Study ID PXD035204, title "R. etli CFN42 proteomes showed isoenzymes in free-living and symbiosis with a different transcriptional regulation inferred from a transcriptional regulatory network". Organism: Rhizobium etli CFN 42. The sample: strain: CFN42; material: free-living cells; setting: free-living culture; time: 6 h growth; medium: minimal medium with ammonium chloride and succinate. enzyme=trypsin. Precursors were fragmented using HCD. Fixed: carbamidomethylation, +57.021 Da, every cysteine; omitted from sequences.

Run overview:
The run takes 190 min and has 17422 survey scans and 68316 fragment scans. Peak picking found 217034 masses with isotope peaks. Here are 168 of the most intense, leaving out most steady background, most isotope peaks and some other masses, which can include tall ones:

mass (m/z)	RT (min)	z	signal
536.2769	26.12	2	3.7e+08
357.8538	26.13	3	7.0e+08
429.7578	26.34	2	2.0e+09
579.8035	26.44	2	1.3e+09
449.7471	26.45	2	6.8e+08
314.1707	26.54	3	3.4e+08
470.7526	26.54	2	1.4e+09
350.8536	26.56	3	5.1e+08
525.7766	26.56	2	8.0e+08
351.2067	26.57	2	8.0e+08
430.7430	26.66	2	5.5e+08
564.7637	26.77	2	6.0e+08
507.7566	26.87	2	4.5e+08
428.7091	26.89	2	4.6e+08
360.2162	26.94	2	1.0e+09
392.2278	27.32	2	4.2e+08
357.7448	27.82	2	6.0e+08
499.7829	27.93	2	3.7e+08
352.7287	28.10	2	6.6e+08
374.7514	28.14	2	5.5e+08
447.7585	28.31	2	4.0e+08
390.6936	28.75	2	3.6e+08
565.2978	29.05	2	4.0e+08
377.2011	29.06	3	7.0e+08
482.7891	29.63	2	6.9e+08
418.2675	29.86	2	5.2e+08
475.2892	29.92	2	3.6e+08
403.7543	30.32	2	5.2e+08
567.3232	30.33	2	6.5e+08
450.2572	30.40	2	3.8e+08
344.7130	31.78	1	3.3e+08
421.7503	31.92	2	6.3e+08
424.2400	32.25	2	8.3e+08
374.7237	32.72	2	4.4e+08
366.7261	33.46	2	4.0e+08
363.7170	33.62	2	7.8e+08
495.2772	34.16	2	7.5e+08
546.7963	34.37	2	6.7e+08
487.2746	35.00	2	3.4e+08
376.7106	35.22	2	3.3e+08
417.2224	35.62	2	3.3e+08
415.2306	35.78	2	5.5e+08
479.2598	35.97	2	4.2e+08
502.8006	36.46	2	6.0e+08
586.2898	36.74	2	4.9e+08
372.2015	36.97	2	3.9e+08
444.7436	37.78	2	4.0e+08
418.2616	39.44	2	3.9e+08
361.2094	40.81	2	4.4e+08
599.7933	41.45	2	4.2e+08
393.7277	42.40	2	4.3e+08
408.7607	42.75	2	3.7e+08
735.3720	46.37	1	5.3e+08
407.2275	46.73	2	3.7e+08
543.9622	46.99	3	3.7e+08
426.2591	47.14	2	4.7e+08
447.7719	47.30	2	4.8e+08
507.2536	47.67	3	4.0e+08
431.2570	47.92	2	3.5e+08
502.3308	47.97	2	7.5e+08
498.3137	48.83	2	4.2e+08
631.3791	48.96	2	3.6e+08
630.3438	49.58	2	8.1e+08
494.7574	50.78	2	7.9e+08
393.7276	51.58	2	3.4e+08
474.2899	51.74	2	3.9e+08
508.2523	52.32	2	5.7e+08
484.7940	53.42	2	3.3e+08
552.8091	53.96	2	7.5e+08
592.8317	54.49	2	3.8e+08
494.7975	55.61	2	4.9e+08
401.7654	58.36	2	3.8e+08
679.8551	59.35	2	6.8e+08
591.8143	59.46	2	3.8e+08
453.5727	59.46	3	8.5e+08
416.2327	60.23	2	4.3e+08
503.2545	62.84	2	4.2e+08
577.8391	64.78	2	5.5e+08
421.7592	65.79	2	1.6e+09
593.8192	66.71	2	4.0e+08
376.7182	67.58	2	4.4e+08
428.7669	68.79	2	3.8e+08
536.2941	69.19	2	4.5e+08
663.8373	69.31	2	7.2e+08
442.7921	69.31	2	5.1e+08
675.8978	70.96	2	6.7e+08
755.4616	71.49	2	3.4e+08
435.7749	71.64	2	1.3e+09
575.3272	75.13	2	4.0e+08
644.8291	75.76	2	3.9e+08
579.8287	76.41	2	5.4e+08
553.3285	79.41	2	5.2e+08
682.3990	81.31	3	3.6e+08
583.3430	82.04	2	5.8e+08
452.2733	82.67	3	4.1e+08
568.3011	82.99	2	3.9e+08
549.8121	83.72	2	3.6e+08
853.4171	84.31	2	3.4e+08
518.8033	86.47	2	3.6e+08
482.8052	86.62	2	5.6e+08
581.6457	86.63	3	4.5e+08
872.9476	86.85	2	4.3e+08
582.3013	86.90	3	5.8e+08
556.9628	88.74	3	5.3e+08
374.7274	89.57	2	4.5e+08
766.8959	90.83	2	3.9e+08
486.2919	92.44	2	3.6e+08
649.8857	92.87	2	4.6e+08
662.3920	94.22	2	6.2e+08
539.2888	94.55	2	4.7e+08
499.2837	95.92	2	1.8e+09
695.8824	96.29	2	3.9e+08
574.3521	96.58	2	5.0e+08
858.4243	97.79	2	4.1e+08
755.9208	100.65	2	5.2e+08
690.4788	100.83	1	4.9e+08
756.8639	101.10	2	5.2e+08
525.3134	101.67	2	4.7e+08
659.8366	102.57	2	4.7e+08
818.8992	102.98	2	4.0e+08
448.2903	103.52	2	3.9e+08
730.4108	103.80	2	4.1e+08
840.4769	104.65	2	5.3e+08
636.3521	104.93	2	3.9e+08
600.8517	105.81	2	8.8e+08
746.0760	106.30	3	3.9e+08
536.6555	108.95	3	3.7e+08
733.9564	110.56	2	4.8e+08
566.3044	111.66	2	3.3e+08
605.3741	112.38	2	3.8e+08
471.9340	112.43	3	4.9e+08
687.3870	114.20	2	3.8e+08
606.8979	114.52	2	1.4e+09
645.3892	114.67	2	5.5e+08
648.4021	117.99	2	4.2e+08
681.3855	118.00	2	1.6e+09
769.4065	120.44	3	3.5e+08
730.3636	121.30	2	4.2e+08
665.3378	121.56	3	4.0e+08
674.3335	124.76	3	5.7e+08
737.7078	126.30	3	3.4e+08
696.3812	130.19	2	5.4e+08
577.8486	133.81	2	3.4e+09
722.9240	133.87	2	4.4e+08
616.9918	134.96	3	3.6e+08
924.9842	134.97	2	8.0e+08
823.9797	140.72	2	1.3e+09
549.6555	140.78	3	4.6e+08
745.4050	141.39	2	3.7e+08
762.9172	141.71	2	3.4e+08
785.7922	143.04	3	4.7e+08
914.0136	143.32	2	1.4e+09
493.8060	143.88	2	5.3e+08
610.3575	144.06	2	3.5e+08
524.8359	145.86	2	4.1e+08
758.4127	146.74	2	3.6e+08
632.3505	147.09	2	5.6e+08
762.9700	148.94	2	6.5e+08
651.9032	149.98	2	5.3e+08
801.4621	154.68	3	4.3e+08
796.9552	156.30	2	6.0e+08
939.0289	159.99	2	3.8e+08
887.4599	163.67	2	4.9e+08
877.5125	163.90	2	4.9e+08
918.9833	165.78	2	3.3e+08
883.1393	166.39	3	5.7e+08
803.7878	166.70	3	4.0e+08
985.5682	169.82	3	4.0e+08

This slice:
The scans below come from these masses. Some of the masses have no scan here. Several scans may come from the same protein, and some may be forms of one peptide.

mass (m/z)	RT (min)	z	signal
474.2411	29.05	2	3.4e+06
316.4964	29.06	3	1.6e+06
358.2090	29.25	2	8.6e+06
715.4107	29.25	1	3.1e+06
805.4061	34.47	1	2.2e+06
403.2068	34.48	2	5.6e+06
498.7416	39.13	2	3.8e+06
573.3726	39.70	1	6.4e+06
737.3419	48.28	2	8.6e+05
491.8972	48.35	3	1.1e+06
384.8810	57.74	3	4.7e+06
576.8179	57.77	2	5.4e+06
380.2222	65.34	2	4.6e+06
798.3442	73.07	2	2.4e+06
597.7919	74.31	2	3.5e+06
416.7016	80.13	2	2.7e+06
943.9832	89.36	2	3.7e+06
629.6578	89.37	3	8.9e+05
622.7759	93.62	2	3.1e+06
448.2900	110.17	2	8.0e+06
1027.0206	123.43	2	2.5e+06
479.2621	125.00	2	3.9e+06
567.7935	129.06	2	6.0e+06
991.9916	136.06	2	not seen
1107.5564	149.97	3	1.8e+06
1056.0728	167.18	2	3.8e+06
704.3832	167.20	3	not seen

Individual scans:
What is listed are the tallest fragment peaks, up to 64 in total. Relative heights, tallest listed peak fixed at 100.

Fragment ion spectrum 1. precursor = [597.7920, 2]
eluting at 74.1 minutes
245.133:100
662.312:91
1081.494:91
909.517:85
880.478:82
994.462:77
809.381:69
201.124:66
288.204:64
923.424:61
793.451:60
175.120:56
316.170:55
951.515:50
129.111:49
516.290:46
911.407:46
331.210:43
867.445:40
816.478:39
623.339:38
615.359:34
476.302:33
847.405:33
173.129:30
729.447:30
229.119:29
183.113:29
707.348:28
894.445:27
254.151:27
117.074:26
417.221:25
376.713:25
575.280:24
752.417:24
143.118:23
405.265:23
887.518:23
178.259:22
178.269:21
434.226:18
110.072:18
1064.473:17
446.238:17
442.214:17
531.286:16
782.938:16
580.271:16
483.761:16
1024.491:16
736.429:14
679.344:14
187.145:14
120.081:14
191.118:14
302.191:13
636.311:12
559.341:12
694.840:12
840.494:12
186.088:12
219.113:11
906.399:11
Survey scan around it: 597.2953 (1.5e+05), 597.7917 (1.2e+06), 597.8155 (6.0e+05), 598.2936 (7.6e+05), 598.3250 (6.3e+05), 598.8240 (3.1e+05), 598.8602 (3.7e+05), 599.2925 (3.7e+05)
Proposed peptides: {"ISANFSEDGVR": 0.99}
Source protein: Multifunctional fusion protein (secD2, Q2K961)
Peaks accounted for: 175.120 is y1, 331.210 is y3, 446.238 is y4, 575.280 is y5, 662.312 is y6, 809.381 is y7, 923.424 is y8, 994.462 is y9, 1081.494 is y10, 201.124 is b2, 906.399 is y8-17, 1064.473 is y10-17, 183.113 is b2-18, 254.151 is b3-18, 173.129 is a2, 120.081 is Imm-F

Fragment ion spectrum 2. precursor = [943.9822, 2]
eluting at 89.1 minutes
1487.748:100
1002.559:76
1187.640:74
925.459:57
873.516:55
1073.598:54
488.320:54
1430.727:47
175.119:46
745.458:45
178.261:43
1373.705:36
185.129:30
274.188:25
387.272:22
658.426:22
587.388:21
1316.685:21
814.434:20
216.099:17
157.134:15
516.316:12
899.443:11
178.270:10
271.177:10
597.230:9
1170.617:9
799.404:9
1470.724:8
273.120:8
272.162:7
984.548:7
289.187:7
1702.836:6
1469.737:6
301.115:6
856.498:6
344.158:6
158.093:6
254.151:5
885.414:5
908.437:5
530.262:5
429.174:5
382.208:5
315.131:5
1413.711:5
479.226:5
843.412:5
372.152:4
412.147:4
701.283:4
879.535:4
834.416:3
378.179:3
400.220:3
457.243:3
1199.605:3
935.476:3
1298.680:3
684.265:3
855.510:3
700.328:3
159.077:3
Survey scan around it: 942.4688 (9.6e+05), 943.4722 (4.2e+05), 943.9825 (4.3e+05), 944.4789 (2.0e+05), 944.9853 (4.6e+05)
Proposed peptides: {"IASQGGGENAEQSAVTLVR": 0.99}
Source protein: Multifunctional fusion protein (secD2, Q2K961)
Peaks accounted for: 175.119 is y1, 274.188 is y2, 387.272 is y3, 488.320 is y4, 587.388 is y5, 658.426 is y6, 745.458 is y7, 873.516 is y8, 1002.559 is y9, 1073.598 is y10, 1187.640 is y11, 1316.685 is y12, 1373.705 is y13, 1430.727 is y14, 1487.748 is y15, 1702.836 is y17, 185.129 is b2, 272.162 is b3, 400.220 is b4, 457.243 is b5, 700.328 is b8, 885.414 is b10, 158.093 is y1-17, 855.510 is y8-18, 856.498 is y8-17, 984.548 is y9-18, 1170.617 is y11-17, 1298.680 is y12-18, 1413.711 is y14-17, 1469.737 is y15-18, 1470.724 is y15-17, 799.404 is y16-18(2+), 843.412 is y17-17(2+), 254.151 is b3-18, 382.208 is b4-18, 157.134 is a2, 935.476 is p-17(2+), 159.077 is int. AS, 216.099 is int. SQ, 273.120 is int. SQG, 301.115 is int. GEN, 315.131 is int. ENA, 344.158 is int. ASQG, 372.152 is int. GENA

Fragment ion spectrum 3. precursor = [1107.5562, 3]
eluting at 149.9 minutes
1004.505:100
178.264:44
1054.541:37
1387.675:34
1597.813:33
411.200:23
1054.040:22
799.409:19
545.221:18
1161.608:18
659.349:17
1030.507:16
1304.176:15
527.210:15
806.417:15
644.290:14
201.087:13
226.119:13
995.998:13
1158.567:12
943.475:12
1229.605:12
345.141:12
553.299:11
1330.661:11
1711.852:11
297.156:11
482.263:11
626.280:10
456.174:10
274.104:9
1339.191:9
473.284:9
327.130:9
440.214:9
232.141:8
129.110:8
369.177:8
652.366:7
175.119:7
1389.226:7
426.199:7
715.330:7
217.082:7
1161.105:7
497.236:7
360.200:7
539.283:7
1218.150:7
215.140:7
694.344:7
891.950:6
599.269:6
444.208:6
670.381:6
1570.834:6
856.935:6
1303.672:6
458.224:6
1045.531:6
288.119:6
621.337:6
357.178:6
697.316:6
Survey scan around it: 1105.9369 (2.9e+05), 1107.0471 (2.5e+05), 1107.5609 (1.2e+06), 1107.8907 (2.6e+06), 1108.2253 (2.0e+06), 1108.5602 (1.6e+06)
Proposed peptides: {"AESEGAVAGDITIVPQANPIGTAQSHFGELQGR": 0.98}
Source protein: Hypothetical conserved protein (RHE_CH00285, Q2KDH8)
Peaks accounted for: 175.119 is y1, 232.141 is y2, 360.200 is y3, 473.284 is y4, 659.349 is y6, 806.417 is y7, 943.475 is y8, 1030.507 is y9, 1158.567 is y10, 1229.605 is y11, 1330.661 is y12, 1387.675 is y13, 694.344 is y13(2+), 1597.813 is y15, 799.409 is y15(2+), 1711.852 is y16, 891.950 is y17(2+), 1004.505 is y19(2+), 1054.040 is y20(2+), 1161.105 is y22(2+), 1303.672 is y25(2+), 1339.191 is y26(2+), 201.087 is b2, 288.119 is b3, 545.221 is b6, 644.290 is b7, 715.330 is b8, 995.998 is y19-17(2+), 1045.531 is y20-17(2+), 456.174 is b5-18, 527.210 is b6-18, 626.280 is b7-18, 697.316 is b8-18, 215.140 is int. IT, 217.082 is int. ES, 226.119 is int. PQ, 274.104 is int. SEG, 297.156 is int. PQA, 345.141 is int. SEGA, 357.178 is int. EGAV, 411.200 is int. PQAN, 621.337 is int. PQANPI, 1054.541 is y20(2+)+i, 1161.608 is y22(2+)+i, 1304.176 is y25(2+)+i

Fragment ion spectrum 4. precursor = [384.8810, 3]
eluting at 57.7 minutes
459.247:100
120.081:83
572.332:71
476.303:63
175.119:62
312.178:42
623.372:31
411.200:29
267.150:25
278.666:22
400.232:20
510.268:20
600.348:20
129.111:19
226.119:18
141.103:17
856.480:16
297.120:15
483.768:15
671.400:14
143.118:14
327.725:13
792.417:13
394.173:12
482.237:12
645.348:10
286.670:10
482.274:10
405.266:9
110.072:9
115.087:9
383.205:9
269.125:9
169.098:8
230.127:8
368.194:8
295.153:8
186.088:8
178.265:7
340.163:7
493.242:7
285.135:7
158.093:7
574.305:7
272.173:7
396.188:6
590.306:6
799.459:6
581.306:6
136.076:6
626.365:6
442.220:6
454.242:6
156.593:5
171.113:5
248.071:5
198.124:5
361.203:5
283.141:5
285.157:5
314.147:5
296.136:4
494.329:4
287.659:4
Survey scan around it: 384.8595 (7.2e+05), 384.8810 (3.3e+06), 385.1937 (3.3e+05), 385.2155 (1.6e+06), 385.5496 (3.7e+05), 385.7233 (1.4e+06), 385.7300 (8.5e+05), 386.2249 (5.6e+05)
Proposed peptides: {"APQGGAVLFHR": 0.99}
Source protein: Hypothetical conserved protein (RHE_CH00285, Q2KDH8)
Peaks accounted for: 175.119 is y1, 312.178 is y2, 156.593 is y2(2+), 459.247 is y3, 230.127 is y3(2+), 572.332 is y4, 286.670 is y4(2+), 671.400 is y5, 799.459 is y7, 400.232 is y7(2+), 856.480 is y8, 361.203 is y10(3+), 169.098 is b2, 411.200 is b5, 482.237 is b6, 581.306 is b7, 158.093 is y1-17, 295.153 is y2-17, 442.220 is y3-17, 394.173 is b5-17, 141.103 is a2, 383.205 is a5, 454.242 is a6, 143.118 is int. AV-28, 171.113 is int. AV, 186.088 is int. QG, 198.124 is int. PQ-28, 226.119 is int. PQ, 283.141 is int. PQG, 285.135 is int. FH, 285.157 is int. GGAV, 314.147 is int. QGGA, 340.163 is int. PQGG, 510.268 is int. PQGGAV, 110.072 is Imm-H, 120.081 is Imm-F

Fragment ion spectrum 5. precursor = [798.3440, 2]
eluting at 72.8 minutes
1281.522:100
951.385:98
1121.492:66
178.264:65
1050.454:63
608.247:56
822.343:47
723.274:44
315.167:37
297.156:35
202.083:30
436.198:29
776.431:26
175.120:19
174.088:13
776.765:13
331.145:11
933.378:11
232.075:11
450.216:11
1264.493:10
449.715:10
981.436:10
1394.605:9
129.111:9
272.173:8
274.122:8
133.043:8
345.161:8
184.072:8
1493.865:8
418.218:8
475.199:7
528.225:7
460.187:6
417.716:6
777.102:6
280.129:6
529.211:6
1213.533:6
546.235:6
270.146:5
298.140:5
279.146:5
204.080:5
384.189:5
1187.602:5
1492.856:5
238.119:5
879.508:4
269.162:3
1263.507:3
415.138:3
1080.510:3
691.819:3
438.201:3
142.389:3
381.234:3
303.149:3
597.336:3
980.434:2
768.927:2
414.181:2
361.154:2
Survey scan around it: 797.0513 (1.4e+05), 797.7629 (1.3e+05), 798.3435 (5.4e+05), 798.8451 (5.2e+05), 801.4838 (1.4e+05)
Proposed peptides: {"NSICAVEVDGDTCR": 0.99}
Source protein: Acyl-CoA dehydrogenase protein (acd2, Q2K2Z8)
Peaks accounted for: 175.120 is y1, 436.198 is y3, 608.247 is y5, 723.274 is y6, 822.343 is y7, 951.385 is y8, 1050.454 is y9, 1121.492 is y10, 1281.522 is y11, 1394.605 is y12, 202.083 is b2, 315.167 is b3, 475.199 is b4, 546.235 is b5, 933.378 is y8-18, 1263.507 is y11-18, 1264.493 is y11-17, 184.072 is b2-18, 297.156 is b3-18, 298.140 is b3-17, 528.225 is b5-18, 529.211 is b5-17, 174.088 is a2, 204.080 is int. CA-28, 232.075 is int. CA, 274.122 is int. IC, 331.145 is int. CAV, 345.161 is int. ICA, 361.154 is int. SIC, 460.187 is int. CAVE, 133.043 is Imm-C(cam)

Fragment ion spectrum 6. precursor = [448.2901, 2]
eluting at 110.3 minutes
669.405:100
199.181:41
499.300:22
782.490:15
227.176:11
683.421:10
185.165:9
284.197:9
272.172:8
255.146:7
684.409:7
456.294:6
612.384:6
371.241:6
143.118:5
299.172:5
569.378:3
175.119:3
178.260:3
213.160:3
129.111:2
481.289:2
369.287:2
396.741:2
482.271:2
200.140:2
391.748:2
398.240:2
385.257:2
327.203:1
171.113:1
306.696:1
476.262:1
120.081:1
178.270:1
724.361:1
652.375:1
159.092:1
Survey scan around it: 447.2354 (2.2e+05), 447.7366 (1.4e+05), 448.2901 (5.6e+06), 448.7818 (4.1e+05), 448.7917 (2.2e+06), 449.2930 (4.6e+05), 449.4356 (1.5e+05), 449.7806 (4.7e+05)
Proposed peptides: {"LLGIQVPR": 0.99}
Source protein: Acyl-CoA dehydrogenase protein (acd2, Q2K2Z8)
Peaks accounted for: 175.119 is y1, 272.172 is y2, 371.241 is y3, 499.300 is y4, 612.384 is y5, 306.696 is y5(2+), 669.405 is y6, 782.490 is y7, 391.748 is y7(2+), 227.176 is b2, 284.197 is b3, 255.146 is y2-17, 481.289 is y4-18, 482.271 is y4-17, 652.375 is y6-17, 199.181 is a2, 143.118 is int. LG-28, 171.113 is int. LG, 299.172 is int. GIQ, 398.240 is int. GIQV

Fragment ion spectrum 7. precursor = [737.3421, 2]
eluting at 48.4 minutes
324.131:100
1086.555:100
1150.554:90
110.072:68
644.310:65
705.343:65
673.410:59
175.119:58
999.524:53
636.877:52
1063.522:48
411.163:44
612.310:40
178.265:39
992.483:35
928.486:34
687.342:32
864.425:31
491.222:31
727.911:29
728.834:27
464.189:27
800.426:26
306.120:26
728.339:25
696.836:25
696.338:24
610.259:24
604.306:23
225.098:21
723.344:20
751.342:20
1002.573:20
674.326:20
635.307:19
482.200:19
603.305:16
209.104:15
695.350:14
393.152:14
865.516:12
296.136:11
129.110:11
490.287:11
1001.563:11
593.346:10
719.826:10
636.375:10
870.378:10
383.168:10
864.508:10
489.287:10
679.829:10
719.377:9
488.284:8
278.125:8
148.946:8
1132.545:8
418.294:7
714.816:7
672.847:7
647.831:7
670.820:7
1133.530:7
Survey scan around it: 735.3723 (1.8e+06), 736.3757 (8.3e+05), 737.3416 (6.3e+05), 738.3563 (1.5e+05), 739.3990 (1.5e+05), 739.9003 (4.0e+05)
Proposed peptides: {"DAHSAQLM(ox)ISNDR": 0.99}
Source protein: Acyl-CoA dehydrogenase protein (acd2, Q2K2Z8)
Peaks accounted for: 175.119 is y1, 491.222 is y4, 604.306 is y5, 751.342 is y6, 864.425 is y7, 992.483 is y8, 1063.522 is y9, 1150.554 is y10, 644.310 is y11(2+), 679.829 is y12(2+), 324.131 is b3, 411.163 is b4, 482.200 is b5, 610.259 is b6, 723.344 is b7, 870.378 is b8, 687.342 is y6-64, 800.426 is y7-64, 928.486 is y8-64, 999.524 is y9-64, 1086.555 is y10-64, 1132.545 is y10-18, 1133.530 is y10-17, 612.310 is y11-64(2+), 635.307 is y11-18(2+), 647.831 is y12-64(2+), 670.820 is y12-18(2+), 306.120 is b3-18, 393.152 is b4-18, 464.189 is b5-18, 296.136 is a3, 383.168 is a4, 695.350 is a7, 705.343 is p-64(2+), 728.339 is p-18(2+), 728.834 is p-17(2+), 209.104 is int. AH, 225.098 is int. HS, 110.072 is Imm-H

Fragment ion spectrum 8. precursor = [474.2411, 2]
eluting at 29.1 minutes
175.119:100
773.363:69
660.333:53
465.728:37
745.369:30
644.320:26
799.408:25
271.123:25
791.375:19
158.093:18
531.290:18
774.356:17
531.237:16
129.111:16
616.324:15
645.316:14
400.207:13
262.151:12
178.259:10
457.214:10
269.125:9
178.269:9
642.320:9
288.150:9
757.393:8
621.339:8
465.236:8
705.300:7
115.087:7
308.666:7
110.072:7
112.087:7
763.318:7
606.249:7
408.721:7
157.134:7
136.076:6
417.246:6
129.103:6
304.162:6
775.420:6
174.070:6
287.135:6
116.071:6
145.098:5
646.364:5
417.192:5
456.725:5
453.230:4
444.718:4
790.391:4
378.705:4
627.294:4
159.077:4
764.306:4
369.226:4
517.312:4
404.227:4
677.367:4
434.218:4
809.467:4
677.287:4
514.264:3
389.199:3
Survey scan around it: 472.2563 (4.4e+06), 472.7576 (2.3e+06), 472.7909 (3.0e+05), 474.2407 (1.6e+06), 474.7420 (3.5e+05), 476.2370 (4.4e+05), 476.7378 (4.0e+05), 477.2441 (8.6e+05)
Proposed peptides: {"MRENLER": 0.99}
Source protein: Multifunctional fusion protein (secD2, Q2K961)
Peaks accounted for: 175.119 is y1, 304.162 is y2, 417.246 is y3, 531.290 is y4, 660.333 is y5, 408.721 is y6(2+), 288.150 is b2, 417.192 is b3, 531.237 is b4, 644.320 is b5, 773.363 is b6, 158.093 is y1-17, 287.135 is y2-17, 514.264 is y4-17, 642.320 is y5-18, 799.408 is y6-17, 400.207 is y6-17(2+), 271.123 is b2-17, 627.294 is b5-17, 389.199 is a3, 616.324 is a5, 745.369 is a6, 465.236 is p-18(2+), 465.728 is p-17(2+), 112.087 is Imm-R-17

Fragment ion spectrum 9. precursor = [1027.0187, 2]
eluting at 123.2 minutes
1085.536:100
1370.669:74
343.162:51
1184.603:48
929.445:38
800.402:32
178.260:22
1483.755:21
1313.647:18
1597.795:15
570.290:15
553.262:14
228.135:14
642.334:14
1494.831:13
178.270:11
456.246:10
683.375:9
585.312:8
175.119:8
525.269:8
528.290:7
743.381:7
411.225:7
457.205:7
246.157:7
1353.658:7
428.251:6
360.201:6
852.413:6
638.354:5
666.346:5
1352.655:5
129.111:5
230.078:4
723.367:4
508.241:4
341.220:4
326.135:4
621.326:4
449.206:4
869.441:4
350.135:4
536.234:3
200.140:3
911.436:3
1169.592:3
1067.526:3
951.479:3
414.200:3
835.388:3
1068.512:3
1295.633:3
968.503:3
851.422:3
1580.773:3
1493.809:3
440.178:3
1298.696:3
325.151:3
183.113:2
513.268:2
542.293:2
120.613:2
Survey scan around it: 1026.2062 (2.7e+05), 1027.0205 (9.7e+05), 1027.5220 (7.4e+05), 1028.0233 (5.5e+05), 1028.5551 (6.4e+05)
Proposed peptides: {"LNDLNLGEVGVEGTGGPANAR": 0.99}
Source protein: Multifunctional fusion protein (secD2, Q2K961)
Peaks accounted for: 175.119 is y1, 246.157 is y2, 360.201 is y3, 528.290 is y5, 585.312 is y6, 642.334 is y7, 743.381 is y8, 800.402 is y9, 929.445 is y10, 1085.536 is y12, 1184.603 is y13, 1313.647 is y14, 1370.669 is y15, 1483.755 is y16, 1597.795 is y17, 228.135 is b2, 343.162 is b3, 456.246 is b4, 570.290 is b5, 683.375 is b6, 869.441 is b8, 968.503 is b9, 911.436 is y10-18, 1067.526 is y12-18, 1068.512 is y12-17, 1295.633 is y14-18, 1352.655 is y15-18, 1580.773 is y17-17, 325.151 is b3-18, 326.135 is b3-17, 553.262 is b5-17, 666.346 is b6-17, 723.367 is b7-17, 851.422 is b8-18, 852.413 is b8-17, 951.479 is b9-17, 200.140 is a2, 428.251 is a4, 542.293 is a5, 230.078 is int. ND, 341.220 is int. LNL, 414.200 is int. NLGE, 457.205 is int. NDLN, 1353.658 is y15-18+i

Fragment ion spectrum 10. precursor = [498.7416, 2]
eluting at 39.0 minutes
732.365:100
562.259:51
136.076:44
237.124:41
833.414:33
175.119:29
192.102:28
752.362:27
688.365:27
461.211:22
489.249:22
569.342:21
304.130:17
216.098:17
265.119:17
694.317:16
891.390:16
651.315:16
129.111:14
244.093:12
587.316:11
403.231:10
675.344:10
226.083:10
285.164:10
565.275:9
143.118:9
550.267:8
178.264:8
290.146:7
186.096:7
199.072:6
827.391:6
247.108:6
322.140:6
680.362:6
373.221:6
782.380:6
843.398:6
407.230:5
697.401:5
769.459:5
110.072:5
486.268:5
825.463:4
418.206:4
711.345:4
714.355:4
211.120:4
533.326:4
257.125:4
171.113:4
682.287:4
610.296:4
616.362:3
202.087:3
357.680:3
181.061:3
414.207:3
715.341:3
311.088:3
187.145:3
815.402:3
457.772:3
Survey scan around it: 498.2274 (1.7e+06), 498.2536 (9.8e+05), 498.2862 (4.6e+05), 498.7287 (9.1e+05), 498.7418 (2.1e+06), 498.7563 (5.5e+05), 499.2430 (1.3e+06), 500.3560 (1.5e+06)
Proposed peptides: {"YTGLTGNDR": 0.99}
Source protein: Multifunctional fusion protein (secD2, Q2K961)
Peaks accounted for: 175.119 is y1, 290.146 is y2, 461.211 is y4, 562.259 is y5, 675.344 is y6, 732.365 is y7, 833.414 is y8, 265.119 is b2, 322.140 is b3, 714.355 is y7-18, 715.341 is y7-17, 357.680 is y7-18(2+), 815.402 is y8-18, 247.108 is b2-18, 304.130 is b3-18, 237.124 is a2, 143.118 is int. GL-28, 171.113 is int. GL, 136.076 is Imm-Y
Looks chimeric with: NETTM(ox)IDR, 2+, precursor 498.23. Ions: 244.093 is b2, 403.231 is y3, 550.267 is y4, 651.315 is y5, 752.362 is y6

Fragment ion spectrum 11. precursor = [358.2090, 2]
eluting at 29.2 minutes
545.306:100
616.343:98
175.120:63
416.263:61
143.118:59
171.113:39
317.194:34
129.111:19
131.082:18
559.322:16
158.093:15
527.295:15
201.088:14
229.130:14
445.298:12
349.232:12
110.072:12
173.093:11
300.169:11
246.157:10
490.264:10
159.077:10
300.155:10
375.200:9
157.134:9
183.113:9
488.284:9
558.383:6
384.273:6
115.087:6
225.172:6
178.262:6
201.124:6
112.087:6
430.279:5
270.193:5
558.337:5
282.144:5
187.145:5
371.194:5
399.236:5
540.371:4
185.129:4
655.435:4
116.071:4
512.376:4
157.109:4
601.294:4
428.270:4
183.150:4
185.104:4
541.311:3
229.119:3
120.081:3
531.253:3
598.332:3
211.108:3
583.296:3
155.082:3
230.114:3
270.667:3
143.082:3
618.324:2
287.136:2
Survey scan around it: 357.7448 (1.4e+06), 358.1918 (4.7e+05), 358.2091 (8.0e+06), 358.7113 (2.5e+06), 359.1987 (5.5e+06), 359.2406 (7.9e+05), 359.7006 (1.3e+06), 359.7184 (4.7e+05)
Proposed peptides: {"VAEVAAR": 0.95}
Source protein: Acyl-CoA dehydrogenase protein (acd2, Q2K2Z8)
Peaks accounted for: 175.120 is y1, 246.157 is y2, 317.194 is y3, 416.263 is y4, 545.306 is y5, 616.343 is y6, 171.113 is b2, 300.155 is b3, 157.109 is y1-18, 158.093 is y1-17, 229.130 is y2-17, 300.169 is y3-17, 399.236 is y4-17, 527.295 is y5-18, 598.332 is y6-18, 282.144 is b3-18, 143.118 is a2, 115.087 is int. AA-28, 143.082 is int. AA, 173.093 is int. AE-28, 201.088 is int. AE, 201.124 is int. EV-28, 211.108 is int. EV-18, 229.119 is int. EV, 371.194 is int. AEVA, 112.087 is Imm-R-17

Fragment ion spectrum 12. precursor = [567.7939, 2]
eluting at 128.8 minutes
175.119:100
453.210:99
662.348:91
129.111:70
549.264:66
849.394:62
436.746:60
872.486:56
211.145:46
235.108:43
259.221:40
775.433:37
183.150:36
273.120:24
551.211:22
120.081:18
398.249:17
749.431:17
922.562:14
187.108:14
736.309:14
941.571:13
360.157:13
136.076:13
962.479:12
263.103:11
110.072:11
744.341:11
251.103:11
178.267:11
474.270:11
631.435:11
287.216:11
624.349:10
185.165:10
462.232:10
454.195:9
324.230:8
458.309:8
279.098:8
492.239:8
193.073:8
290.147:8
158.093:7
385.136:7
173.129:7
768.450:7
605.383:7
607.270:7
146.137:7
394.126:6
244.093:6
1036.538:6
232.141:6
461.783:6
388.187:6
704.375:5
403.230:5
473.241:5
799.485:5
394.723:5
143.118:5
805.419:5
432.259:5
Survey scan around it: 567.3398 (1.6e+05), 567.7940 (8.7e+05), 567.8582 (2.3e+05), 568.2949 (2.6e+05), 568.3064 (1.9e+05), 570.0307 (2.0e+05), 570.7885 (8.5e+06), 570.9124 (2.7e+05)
Proposed peptides: {"DFPLISATDR": 0.99}
Source protein: Hypothetical conserved protein (RHE_CH00285, Q2KDH8)
Peaks accounted for: 175.119 is y1, 290.147 is y2, 462.232 is y4, 549.264 is y5, 662.348 is y6, 775.433 is y7, 872.486 is y8, 436.746 is y8(2+), 263.103 is b2, 360.157 is b3, 473.241 is b4, 158.093 is y1-17, 273.120 is y2-17, 235.108 is a2, 183.150 is int. PL-28, 211.145 is int. PL, 324.230 is int. PLI, 120.081 is Imm-F

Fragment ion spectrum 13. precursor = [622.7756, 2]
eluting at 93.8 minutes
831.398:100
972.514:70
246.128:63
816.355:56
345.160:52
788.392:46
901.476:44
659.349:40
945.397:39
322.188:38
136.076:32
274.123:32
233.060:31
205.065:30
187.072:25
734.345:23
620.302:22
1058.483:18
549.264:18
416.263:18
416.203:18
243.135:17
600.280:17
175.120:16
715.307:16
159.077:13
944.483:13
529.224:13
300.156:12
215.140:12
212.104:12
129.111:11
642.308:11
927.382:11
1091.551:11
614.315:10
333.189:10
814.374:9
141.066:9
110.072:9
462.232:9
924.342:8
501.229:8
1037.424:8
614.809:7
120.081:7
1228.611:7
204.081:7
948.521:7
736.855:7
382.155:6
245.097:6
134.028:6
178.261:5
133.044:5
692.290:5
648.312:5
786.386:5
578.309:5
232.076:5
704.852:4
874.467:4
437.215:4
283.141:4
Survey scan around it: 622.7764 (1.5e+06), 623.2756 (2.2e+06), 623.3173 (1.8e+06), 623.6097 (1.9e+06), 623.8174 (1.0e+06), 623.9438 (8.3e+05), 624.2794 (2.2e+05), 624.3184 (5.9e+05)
Proposed peptides: {"GELETDYDFR": 0.99}
Source protein: Multifunctional fusion protein (secD2, Q2K961)
Peaks accounted for: 175.120 is y1, 322.188 is y2, 437.215 is y3, 600.280 is y4, 715.307 is y5, 816.355 is y6, 945.397 is y7, 1058.483 is y8, 187.072 is b2, 300.156 is b3, 927.382 is y7-18, 159.077 is a2, 120.081 is Imm-F, 136.076 is Imm-Y

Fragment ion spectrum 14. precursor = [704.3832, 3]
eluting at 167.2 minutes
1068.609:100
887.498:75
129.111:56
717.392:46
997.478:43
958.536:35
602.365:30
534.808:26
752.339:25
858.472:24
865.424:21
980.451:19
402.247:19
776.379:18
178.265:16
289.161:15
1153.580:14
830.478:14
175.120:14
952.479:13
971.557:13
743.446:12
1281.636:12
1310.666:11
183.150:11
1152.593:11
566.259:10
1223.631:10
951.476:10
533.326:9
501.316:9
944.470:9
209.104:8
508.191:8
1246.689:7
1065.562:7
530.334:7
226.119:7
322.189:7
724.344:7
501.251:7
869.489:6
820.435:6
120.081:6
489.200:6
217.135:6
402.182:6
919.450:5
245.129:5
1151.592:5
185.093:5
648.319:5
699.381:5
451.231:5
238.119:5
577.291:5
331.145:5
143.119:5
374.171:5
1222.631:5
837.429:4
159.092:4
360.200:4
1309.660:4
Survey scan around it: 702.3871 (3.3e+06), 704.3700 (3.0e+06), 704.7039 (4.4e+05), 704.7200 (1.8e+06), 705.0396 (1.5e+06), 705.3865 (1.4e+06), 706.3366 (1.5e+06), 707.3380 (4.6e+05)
Proposed peptides: {"MAQAVFAGPAVPLDNVEIIR": 0.99}
Source protein: Hypothetical conserved protein (RHE_CH00285, Q2KDH8)
Peaks accounted for: 175.120 is y1, 530.334 is y4, 743.446 is y6, 858.472 is y7, 971.557 is y8, 1068.609 is y9, 534.808 is y9(2+), 331.145 is b3, 402.182 is b4, 501.251 is b5, 648.319 is b6, 776.379 is b8, 944.470 is b10, 226.119 is int. AGP, 120.081 is Imm-F

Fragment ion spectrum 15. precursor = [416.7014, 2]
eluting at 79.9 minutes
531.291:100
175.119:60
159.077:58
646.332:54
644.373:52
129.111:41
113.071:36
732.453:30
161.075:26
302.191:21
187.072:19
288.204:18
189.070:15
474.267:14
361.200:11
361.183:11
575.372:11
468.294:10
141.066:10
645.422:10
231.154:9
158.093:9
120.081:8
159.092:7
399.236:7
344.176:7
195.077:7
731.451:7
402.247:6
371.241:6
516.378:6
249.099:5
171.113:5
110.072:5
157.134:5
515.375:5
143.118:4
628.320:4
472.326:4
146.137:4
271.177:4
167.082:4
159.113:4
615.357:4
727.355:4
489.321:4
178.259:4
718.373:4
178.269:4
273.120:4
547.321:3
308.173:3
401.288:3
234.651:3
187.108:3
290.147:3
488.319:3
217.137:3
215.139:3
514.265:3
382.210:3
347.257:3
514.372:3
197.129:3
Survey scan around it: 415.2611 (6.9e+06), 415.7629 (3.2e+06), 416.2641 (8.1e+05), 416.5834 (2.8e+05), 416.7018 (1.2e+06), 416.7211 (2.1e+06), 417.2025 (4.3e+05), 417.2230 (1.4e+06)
Proposed peptides: {"DADGLWR": 0.65, "none of these": 0.35}
Source protein: Hypothetical conserved protein (RHE_CH00285, Q2KDH8), if the peptide is right
Peaks accounted for: 175.119 is y1, 361.200 is y2, 646.332 is y5, 187.072 is b2, 158.093 is y1-17, 344.176 is y2-17, 628.320 is y5-18, 159.077 is a2, 159.092 is Imm-W

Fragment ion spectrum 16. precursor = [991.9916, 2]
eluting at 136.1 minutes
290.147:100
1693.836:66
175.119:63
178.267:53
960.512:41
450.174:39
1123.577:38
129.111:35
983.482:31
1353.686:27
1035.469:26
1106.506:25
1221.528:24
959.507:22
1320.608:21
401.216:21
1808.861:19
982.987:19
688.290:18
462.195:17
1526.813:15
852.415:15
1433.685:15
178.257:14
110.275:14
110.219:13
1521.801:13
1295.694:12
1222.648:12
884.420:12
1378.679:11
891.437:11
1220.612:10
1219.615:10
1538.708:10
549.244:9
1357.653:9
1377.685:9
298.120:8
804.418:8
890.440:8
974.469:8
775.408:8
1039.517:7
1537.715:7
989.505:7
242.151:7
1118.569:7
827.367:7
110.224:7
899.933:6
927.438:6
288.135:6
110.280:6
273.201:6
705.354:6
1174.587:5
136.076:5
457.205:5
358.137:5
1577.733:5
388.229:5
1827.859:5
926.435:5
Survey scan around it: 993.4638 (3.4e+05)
Proposed peptides: {"IAGFGYGNFLVRPEGDDR": 0.90}
Source protein: Multifunctional fusion protein (secD2, Q2K961)
Peaks accounted for: 175.119 is y1, 290.147 is y2, 462.195 is y4, 688.290 is y6, 899.933 is y16(2+), 242.151 is b3, 927.438 is b9, 1295.694 is b12, 1521.801 is b14, 1693.836 is b16, 1808.861 is b17, 827.367 is y7-17, 926.435 is y8-17, 1039.517 is y9-17, 1357.653 is y12-17, 1577.733 is y14-17, 982.987 is p-18(2+), 983.482 is p-17(2+), 136.076 is Imm-Y

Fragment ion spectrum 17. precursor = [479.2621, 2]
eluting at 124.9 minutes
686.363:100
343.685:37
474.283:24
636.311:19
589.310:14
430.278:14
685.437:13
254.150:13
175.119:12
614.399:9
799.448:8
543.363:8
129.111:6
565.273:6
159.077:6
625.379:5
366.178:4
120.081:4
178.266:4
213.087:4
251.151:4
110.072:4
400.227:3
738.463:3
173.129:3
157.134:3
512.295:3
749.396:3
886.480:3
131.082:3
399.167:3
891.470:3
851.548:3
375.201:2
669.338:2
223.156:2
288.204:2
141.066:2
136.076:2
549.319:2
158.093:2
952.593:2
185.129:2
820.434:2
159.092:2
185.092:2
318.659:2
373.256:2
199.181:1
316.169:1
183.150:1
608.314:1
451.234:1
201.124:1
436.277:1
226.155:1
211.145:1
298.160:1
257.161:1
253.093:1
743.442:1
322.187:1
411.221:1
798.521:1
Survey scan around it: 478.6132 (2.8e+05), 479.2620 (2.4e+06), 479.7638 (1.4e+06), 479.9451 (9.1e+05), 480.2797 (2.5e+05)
Proposed peptides: {"ASLPDWLR": 0.99}
Source protein: Multifunctional fusion protein (secD2, Q2K961)
Peaks accounted for: 175.119 is y1, 288.204 is y2, 474.283 is y3, 589.310 is y4, 686.363 is y5, 343.685 is y5(2+), 799.448 is y6, 400.227 is y6(2+), 886.480 is y7, 159.077 is b2, 158.093 is y1-17, 669.338 is y5-17, 141.066 is b2-18, 254.150 is b3-18, 131.082 is a2, 173.129 is int. SL-28, 183.150 is int. LP-28, 185.092 is int. PD-28, 201.124 is int. SL, 211.145 is int. LP, 213.087 is int. PD, 399.167 is int. PDW, 159.092 is Imm-W
Looks chimeric with: HIAENALAALGVVR, 3+, precursor 478.61. Ions: 251.151 is b2, 322.187 is b3, 373.256 is y3, 430.278 is y4, 451.234 is b4, 543.363 is y5, 565.273 is b5, 614.399 is y6, 636.311 is b6, 685.437 is y7, 749.396 is b7, 798.521 is y8, 820.434 is b8, 891.470 is b9

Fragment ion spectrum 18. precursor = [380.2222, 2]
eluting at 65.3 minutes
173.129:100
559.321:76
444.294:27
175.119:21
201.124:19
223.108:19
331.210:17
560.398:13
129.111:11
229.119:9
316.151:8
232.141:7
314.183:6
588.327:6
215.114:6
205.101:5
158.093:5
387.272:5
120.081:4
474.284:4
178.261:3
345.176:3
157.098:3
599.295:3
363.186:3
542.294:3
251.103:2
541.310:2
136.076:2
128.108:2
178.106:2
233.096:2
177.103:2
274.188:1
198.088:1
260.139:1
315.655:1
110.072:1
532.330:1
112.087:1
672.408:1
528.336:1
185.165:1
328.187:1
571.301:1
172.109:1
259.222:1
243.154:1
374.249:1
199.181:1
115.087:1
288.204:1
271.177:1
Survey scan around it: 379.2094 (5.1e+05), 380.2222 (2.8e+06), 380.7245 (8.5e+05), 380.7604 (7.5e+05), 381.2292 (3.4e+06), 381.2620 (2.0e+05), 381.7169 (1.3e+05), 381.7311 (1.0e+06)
Proposed peptides: {"SLDIVGR": 0.99}
Source protein: Multifunctional fusion protein (secD2, Q2K961)
Peaks accounted for: 175.119 is y1, 232.141 is y2, 331.210 is y3, 444.294 is y4, 559.321 is y5, 672.408 is y6, 201.124 is b2, 316.151 is b3, 158.093 is y1-17, 215.114 is y2-17, 314.183 is y3-17, 541.310 is y5-18, 542.294 is y5-17, 173.129 is a2, 157.098 is int. VG, 229.119 is int. LD, 328.187 is int. DIV, 112.087 is Imm-R-17

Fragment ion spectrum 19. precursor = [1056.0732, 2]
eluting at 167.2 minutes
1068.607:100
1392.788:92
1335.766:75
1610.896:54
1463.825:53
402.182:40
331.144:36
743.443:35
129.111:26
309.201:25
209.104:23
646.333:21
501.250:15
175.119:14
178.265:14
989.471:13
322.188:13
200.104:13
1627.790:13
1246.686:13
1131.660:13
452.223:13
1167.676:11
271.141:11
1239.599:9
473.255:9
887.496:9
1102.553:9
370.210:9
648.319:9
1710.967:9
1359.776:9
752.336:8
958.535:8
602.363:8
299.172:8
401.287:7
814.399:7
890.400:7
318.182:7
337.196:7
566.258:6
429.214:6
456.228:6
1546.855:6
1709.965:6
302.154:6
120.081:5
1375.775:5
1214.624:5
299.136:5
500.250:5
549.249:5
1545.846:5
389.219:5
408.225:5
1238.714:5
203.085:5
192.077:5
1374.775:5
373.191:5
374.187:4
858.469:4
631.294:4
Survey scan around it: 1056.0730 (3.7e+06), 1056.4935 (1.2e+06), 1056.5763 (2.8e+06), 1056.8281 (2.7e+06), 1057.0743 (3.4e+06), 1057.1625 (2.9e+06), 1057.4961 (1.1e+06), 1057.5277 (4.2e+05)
Same neutral mass as scan 14, at another charge and at about the same time. Recurring here: scan 14's b3, b4, b5, b6, y1, y6, y7 and y9.
Proposed peptides: {"MAQAVFAGPAVPLDNVEIIR": 0.99}
Source protein: Hypothetical conserved protein (RHE_CH00285, Q2KDH8)
Peaks accounted for: 175.119 is y1, 401.287 is y3, 743.443 is y6, 858.469 is y7, 1068.607 is y9, 1167.676 is y10, 1238.714 is y11, 1335.766 is y12, 1392.788 is y13, 1463.825 is y14, 1610.896 is y15, 1709.965 is y16, 203.085 is b2, 331.144 is b3, 402.182 is b4, 501.250 is b5, 648.319 is b6, 1374.775 is y13-18, 631.294 is b6-17, 374.187 is a4, 473.255 is a5, 200.104 is int. AQ, 271.141 is int. AQA, 299.172 is int. QAV, 318.182 is int. AVF, 370.210 is int. AQAV, 373.191 is int. FAGP, 389.219 is int. AVFA, 120.081 is Imm-F, 1375.775 is y13-18+i, 1710.967 is y16+i

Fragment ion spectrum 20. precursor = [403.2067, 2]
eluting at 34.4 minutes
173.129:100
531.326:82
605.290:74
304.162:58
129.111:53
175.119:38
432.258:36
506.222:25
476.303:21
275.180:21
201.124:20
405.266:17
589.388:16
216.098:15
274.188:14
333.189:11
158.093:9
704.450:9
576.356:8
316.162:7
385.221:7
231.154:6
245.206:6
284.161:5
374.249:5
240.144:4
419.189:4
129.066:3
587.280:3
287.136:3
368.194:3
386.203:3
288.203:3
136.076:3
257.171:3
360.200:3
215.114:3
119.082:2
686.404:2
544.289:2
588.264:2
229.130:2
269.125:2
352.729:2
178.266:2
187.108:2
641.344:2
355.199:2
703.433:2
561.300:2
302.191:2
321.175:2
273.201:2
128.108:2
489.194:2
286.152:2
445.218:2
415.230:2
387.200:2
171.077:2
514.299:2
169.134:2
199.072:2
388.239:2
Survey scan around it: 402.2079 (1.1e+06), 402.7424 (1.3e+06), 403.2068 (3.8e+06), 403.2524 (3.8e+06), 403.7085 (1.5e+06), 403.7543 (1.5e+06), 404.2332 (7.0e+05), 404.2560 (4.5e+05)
Proposed peptides: {"SIVSDER": 0.99}
Source protein: Hypothetical conserved protein (RHE_CH00285, Q2KDH8)
Peaks accounted for: 175.119 is y1, 304.162 is y2, 419.189 is y3, 506.222 is y4, 605.290 is y5, 201.124 is b2, 158.093 is y1-17, 286.152 is y2-18, 287.136 is y2-17, 489.194 is y4-17, 587.280 is y5-18, 588.264 is y5-17, 173.129 is a2, 187.108 is int. VS

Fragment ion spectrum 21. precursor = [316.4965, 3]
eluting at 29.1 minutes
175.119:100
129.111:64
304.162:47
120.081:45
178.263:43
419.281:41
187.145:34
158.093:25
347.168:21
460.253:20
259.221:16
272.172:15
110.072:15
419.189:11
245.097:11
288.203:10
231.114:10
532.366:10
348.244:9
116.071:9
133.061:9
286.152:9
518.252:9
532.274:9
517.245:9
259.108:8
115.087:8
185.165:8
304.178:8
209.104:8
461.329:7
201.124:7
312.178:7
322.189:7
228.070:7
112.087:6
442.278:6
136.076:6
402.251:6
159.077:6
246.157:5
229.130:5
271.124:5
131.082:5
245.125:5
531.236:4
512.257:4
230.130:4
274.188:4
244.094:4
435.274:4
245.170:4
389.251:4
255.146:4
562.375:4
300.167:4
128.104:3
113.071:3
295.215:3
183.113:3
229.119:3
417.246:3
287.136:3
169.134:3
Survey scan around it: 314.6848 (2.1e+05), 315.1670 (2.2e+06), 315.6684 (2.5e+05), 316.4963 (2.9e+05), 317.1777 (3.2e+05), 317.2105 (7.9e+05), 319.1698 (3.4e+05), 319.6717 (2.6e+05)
Same neutral mass as scan 8, in a different charge state and at about the same time. Recurring here: that scan's b4, y1, y2 and y3.
Proposed peptides: {"MRENLER": 0.90}
Source protein: Multifunctional fusion protein (secD2, Q2K961)
Peaks accounted for: 175.119 is y1, 304.162 is y2, 417.246 is y3, 531.236 is b4, 158.093 is y1-17, 286.152 is y2-18, 287.136 is y2-17, 271.124 is b2-17, 112.087 is Imm-R-17

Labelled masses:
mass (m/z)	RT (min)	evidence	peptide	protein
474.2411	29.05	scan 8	MRENLER	secD2
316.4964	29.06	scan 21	MRENLER	secD2
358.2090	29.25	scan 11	VAEVAAR	acd2
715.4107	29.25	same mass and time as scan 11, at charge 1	VAEVAAR	acd2
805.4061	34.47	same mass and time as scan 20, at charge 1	SIVSDER	Hypothetical conserved protein (Q2KDH8)
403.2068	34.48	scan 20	SIVSDER	Hypothetical conserved protein (Q2KDH8)
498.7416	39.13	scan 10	YTGLTGNDR	secD2
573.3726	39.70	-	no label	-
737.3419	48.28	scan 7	DAHSAQLM(ox)ISNDR	acd2
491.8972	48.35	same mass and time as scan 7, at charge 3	DAHSAQLM(ox)ISNDR	acd2
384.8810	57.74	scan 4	APQGGAVLFHR	Hypothetical conserved protein (Q2KDH8)
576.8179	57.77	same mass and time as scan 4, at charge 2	APQGGAVLFHR	Hypothetical conserved protein (Q2KDH8)
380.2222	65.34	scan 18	SLDIVGR	secD2
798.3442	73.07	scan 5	NSICAVEVDGDTCR	acd2
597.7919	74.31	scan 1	ISANFSEDGVR	secD2
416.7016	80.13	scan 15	DADGLWR (uncertain)	Hypothetical conserved protein (Q2KDH8), if the peptide is right
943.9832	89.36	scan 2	IASQGGGENAEQSAVTLVR	secD2
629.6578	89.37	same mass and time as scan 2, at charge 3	IASQGGGENAEQSAVTLVR	secD2
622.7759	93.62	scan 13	GELETDYDFR	secD2
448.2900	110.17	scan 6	LLGIQVPR	acd2
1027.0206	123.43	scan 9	LNDLNLGEVGVEGTGGPANAR	secD2
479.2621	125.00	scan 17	ASLPDWLR	secD2
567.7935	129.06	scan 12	DFPLISATDR	Hypothetical conserved protein (Q2KDH8)
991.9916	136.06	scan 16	IAGFGYGNFLVRPEGDDR	secD2
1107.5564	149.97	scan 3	AESEGAVAGDITIVPQANPIGTAQSHFGELQGR	Hypothetical conserved protein (Q2KDH8)
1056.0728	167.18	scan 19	MAQAVFAGPAVPLDNVEIIR	Hypothetical conserved protein (Q2KDH8)
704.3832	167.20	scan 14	MAQAVFAGPAVPLDNVEIIR	Hypothetical conserved protein (Q2KDH8)

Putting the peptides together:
- Scans 1, 2, 8, 9, 10, 13, 16, 17, 18 and 21: 9 peptides of Multifunctional fusion protein (secD2, Q2K961). These scans cover residues 34-41, 89-97, 160-166, 168-185, 323-333, 600-620, 623-651 and 743-749 of its 846 residues.
- Scans 3, 4, 12, 14, 19 and 20: 5 peptides of Hypothetical conserved protein (RHE_CH00285, Q2KDH8). These scans cover residues 61-93, 105-114 and 245-282 of its 353 residues. Scan 15 may belong here too.
- Scans 5, 6, 7 and 11: 4 peptides of Acyl-CoA dehydrogenase protein (acd2, Q2K2Z8). These scans cover residues 19-25, 49-56, 135-148 and 361-373 of its 393 residues.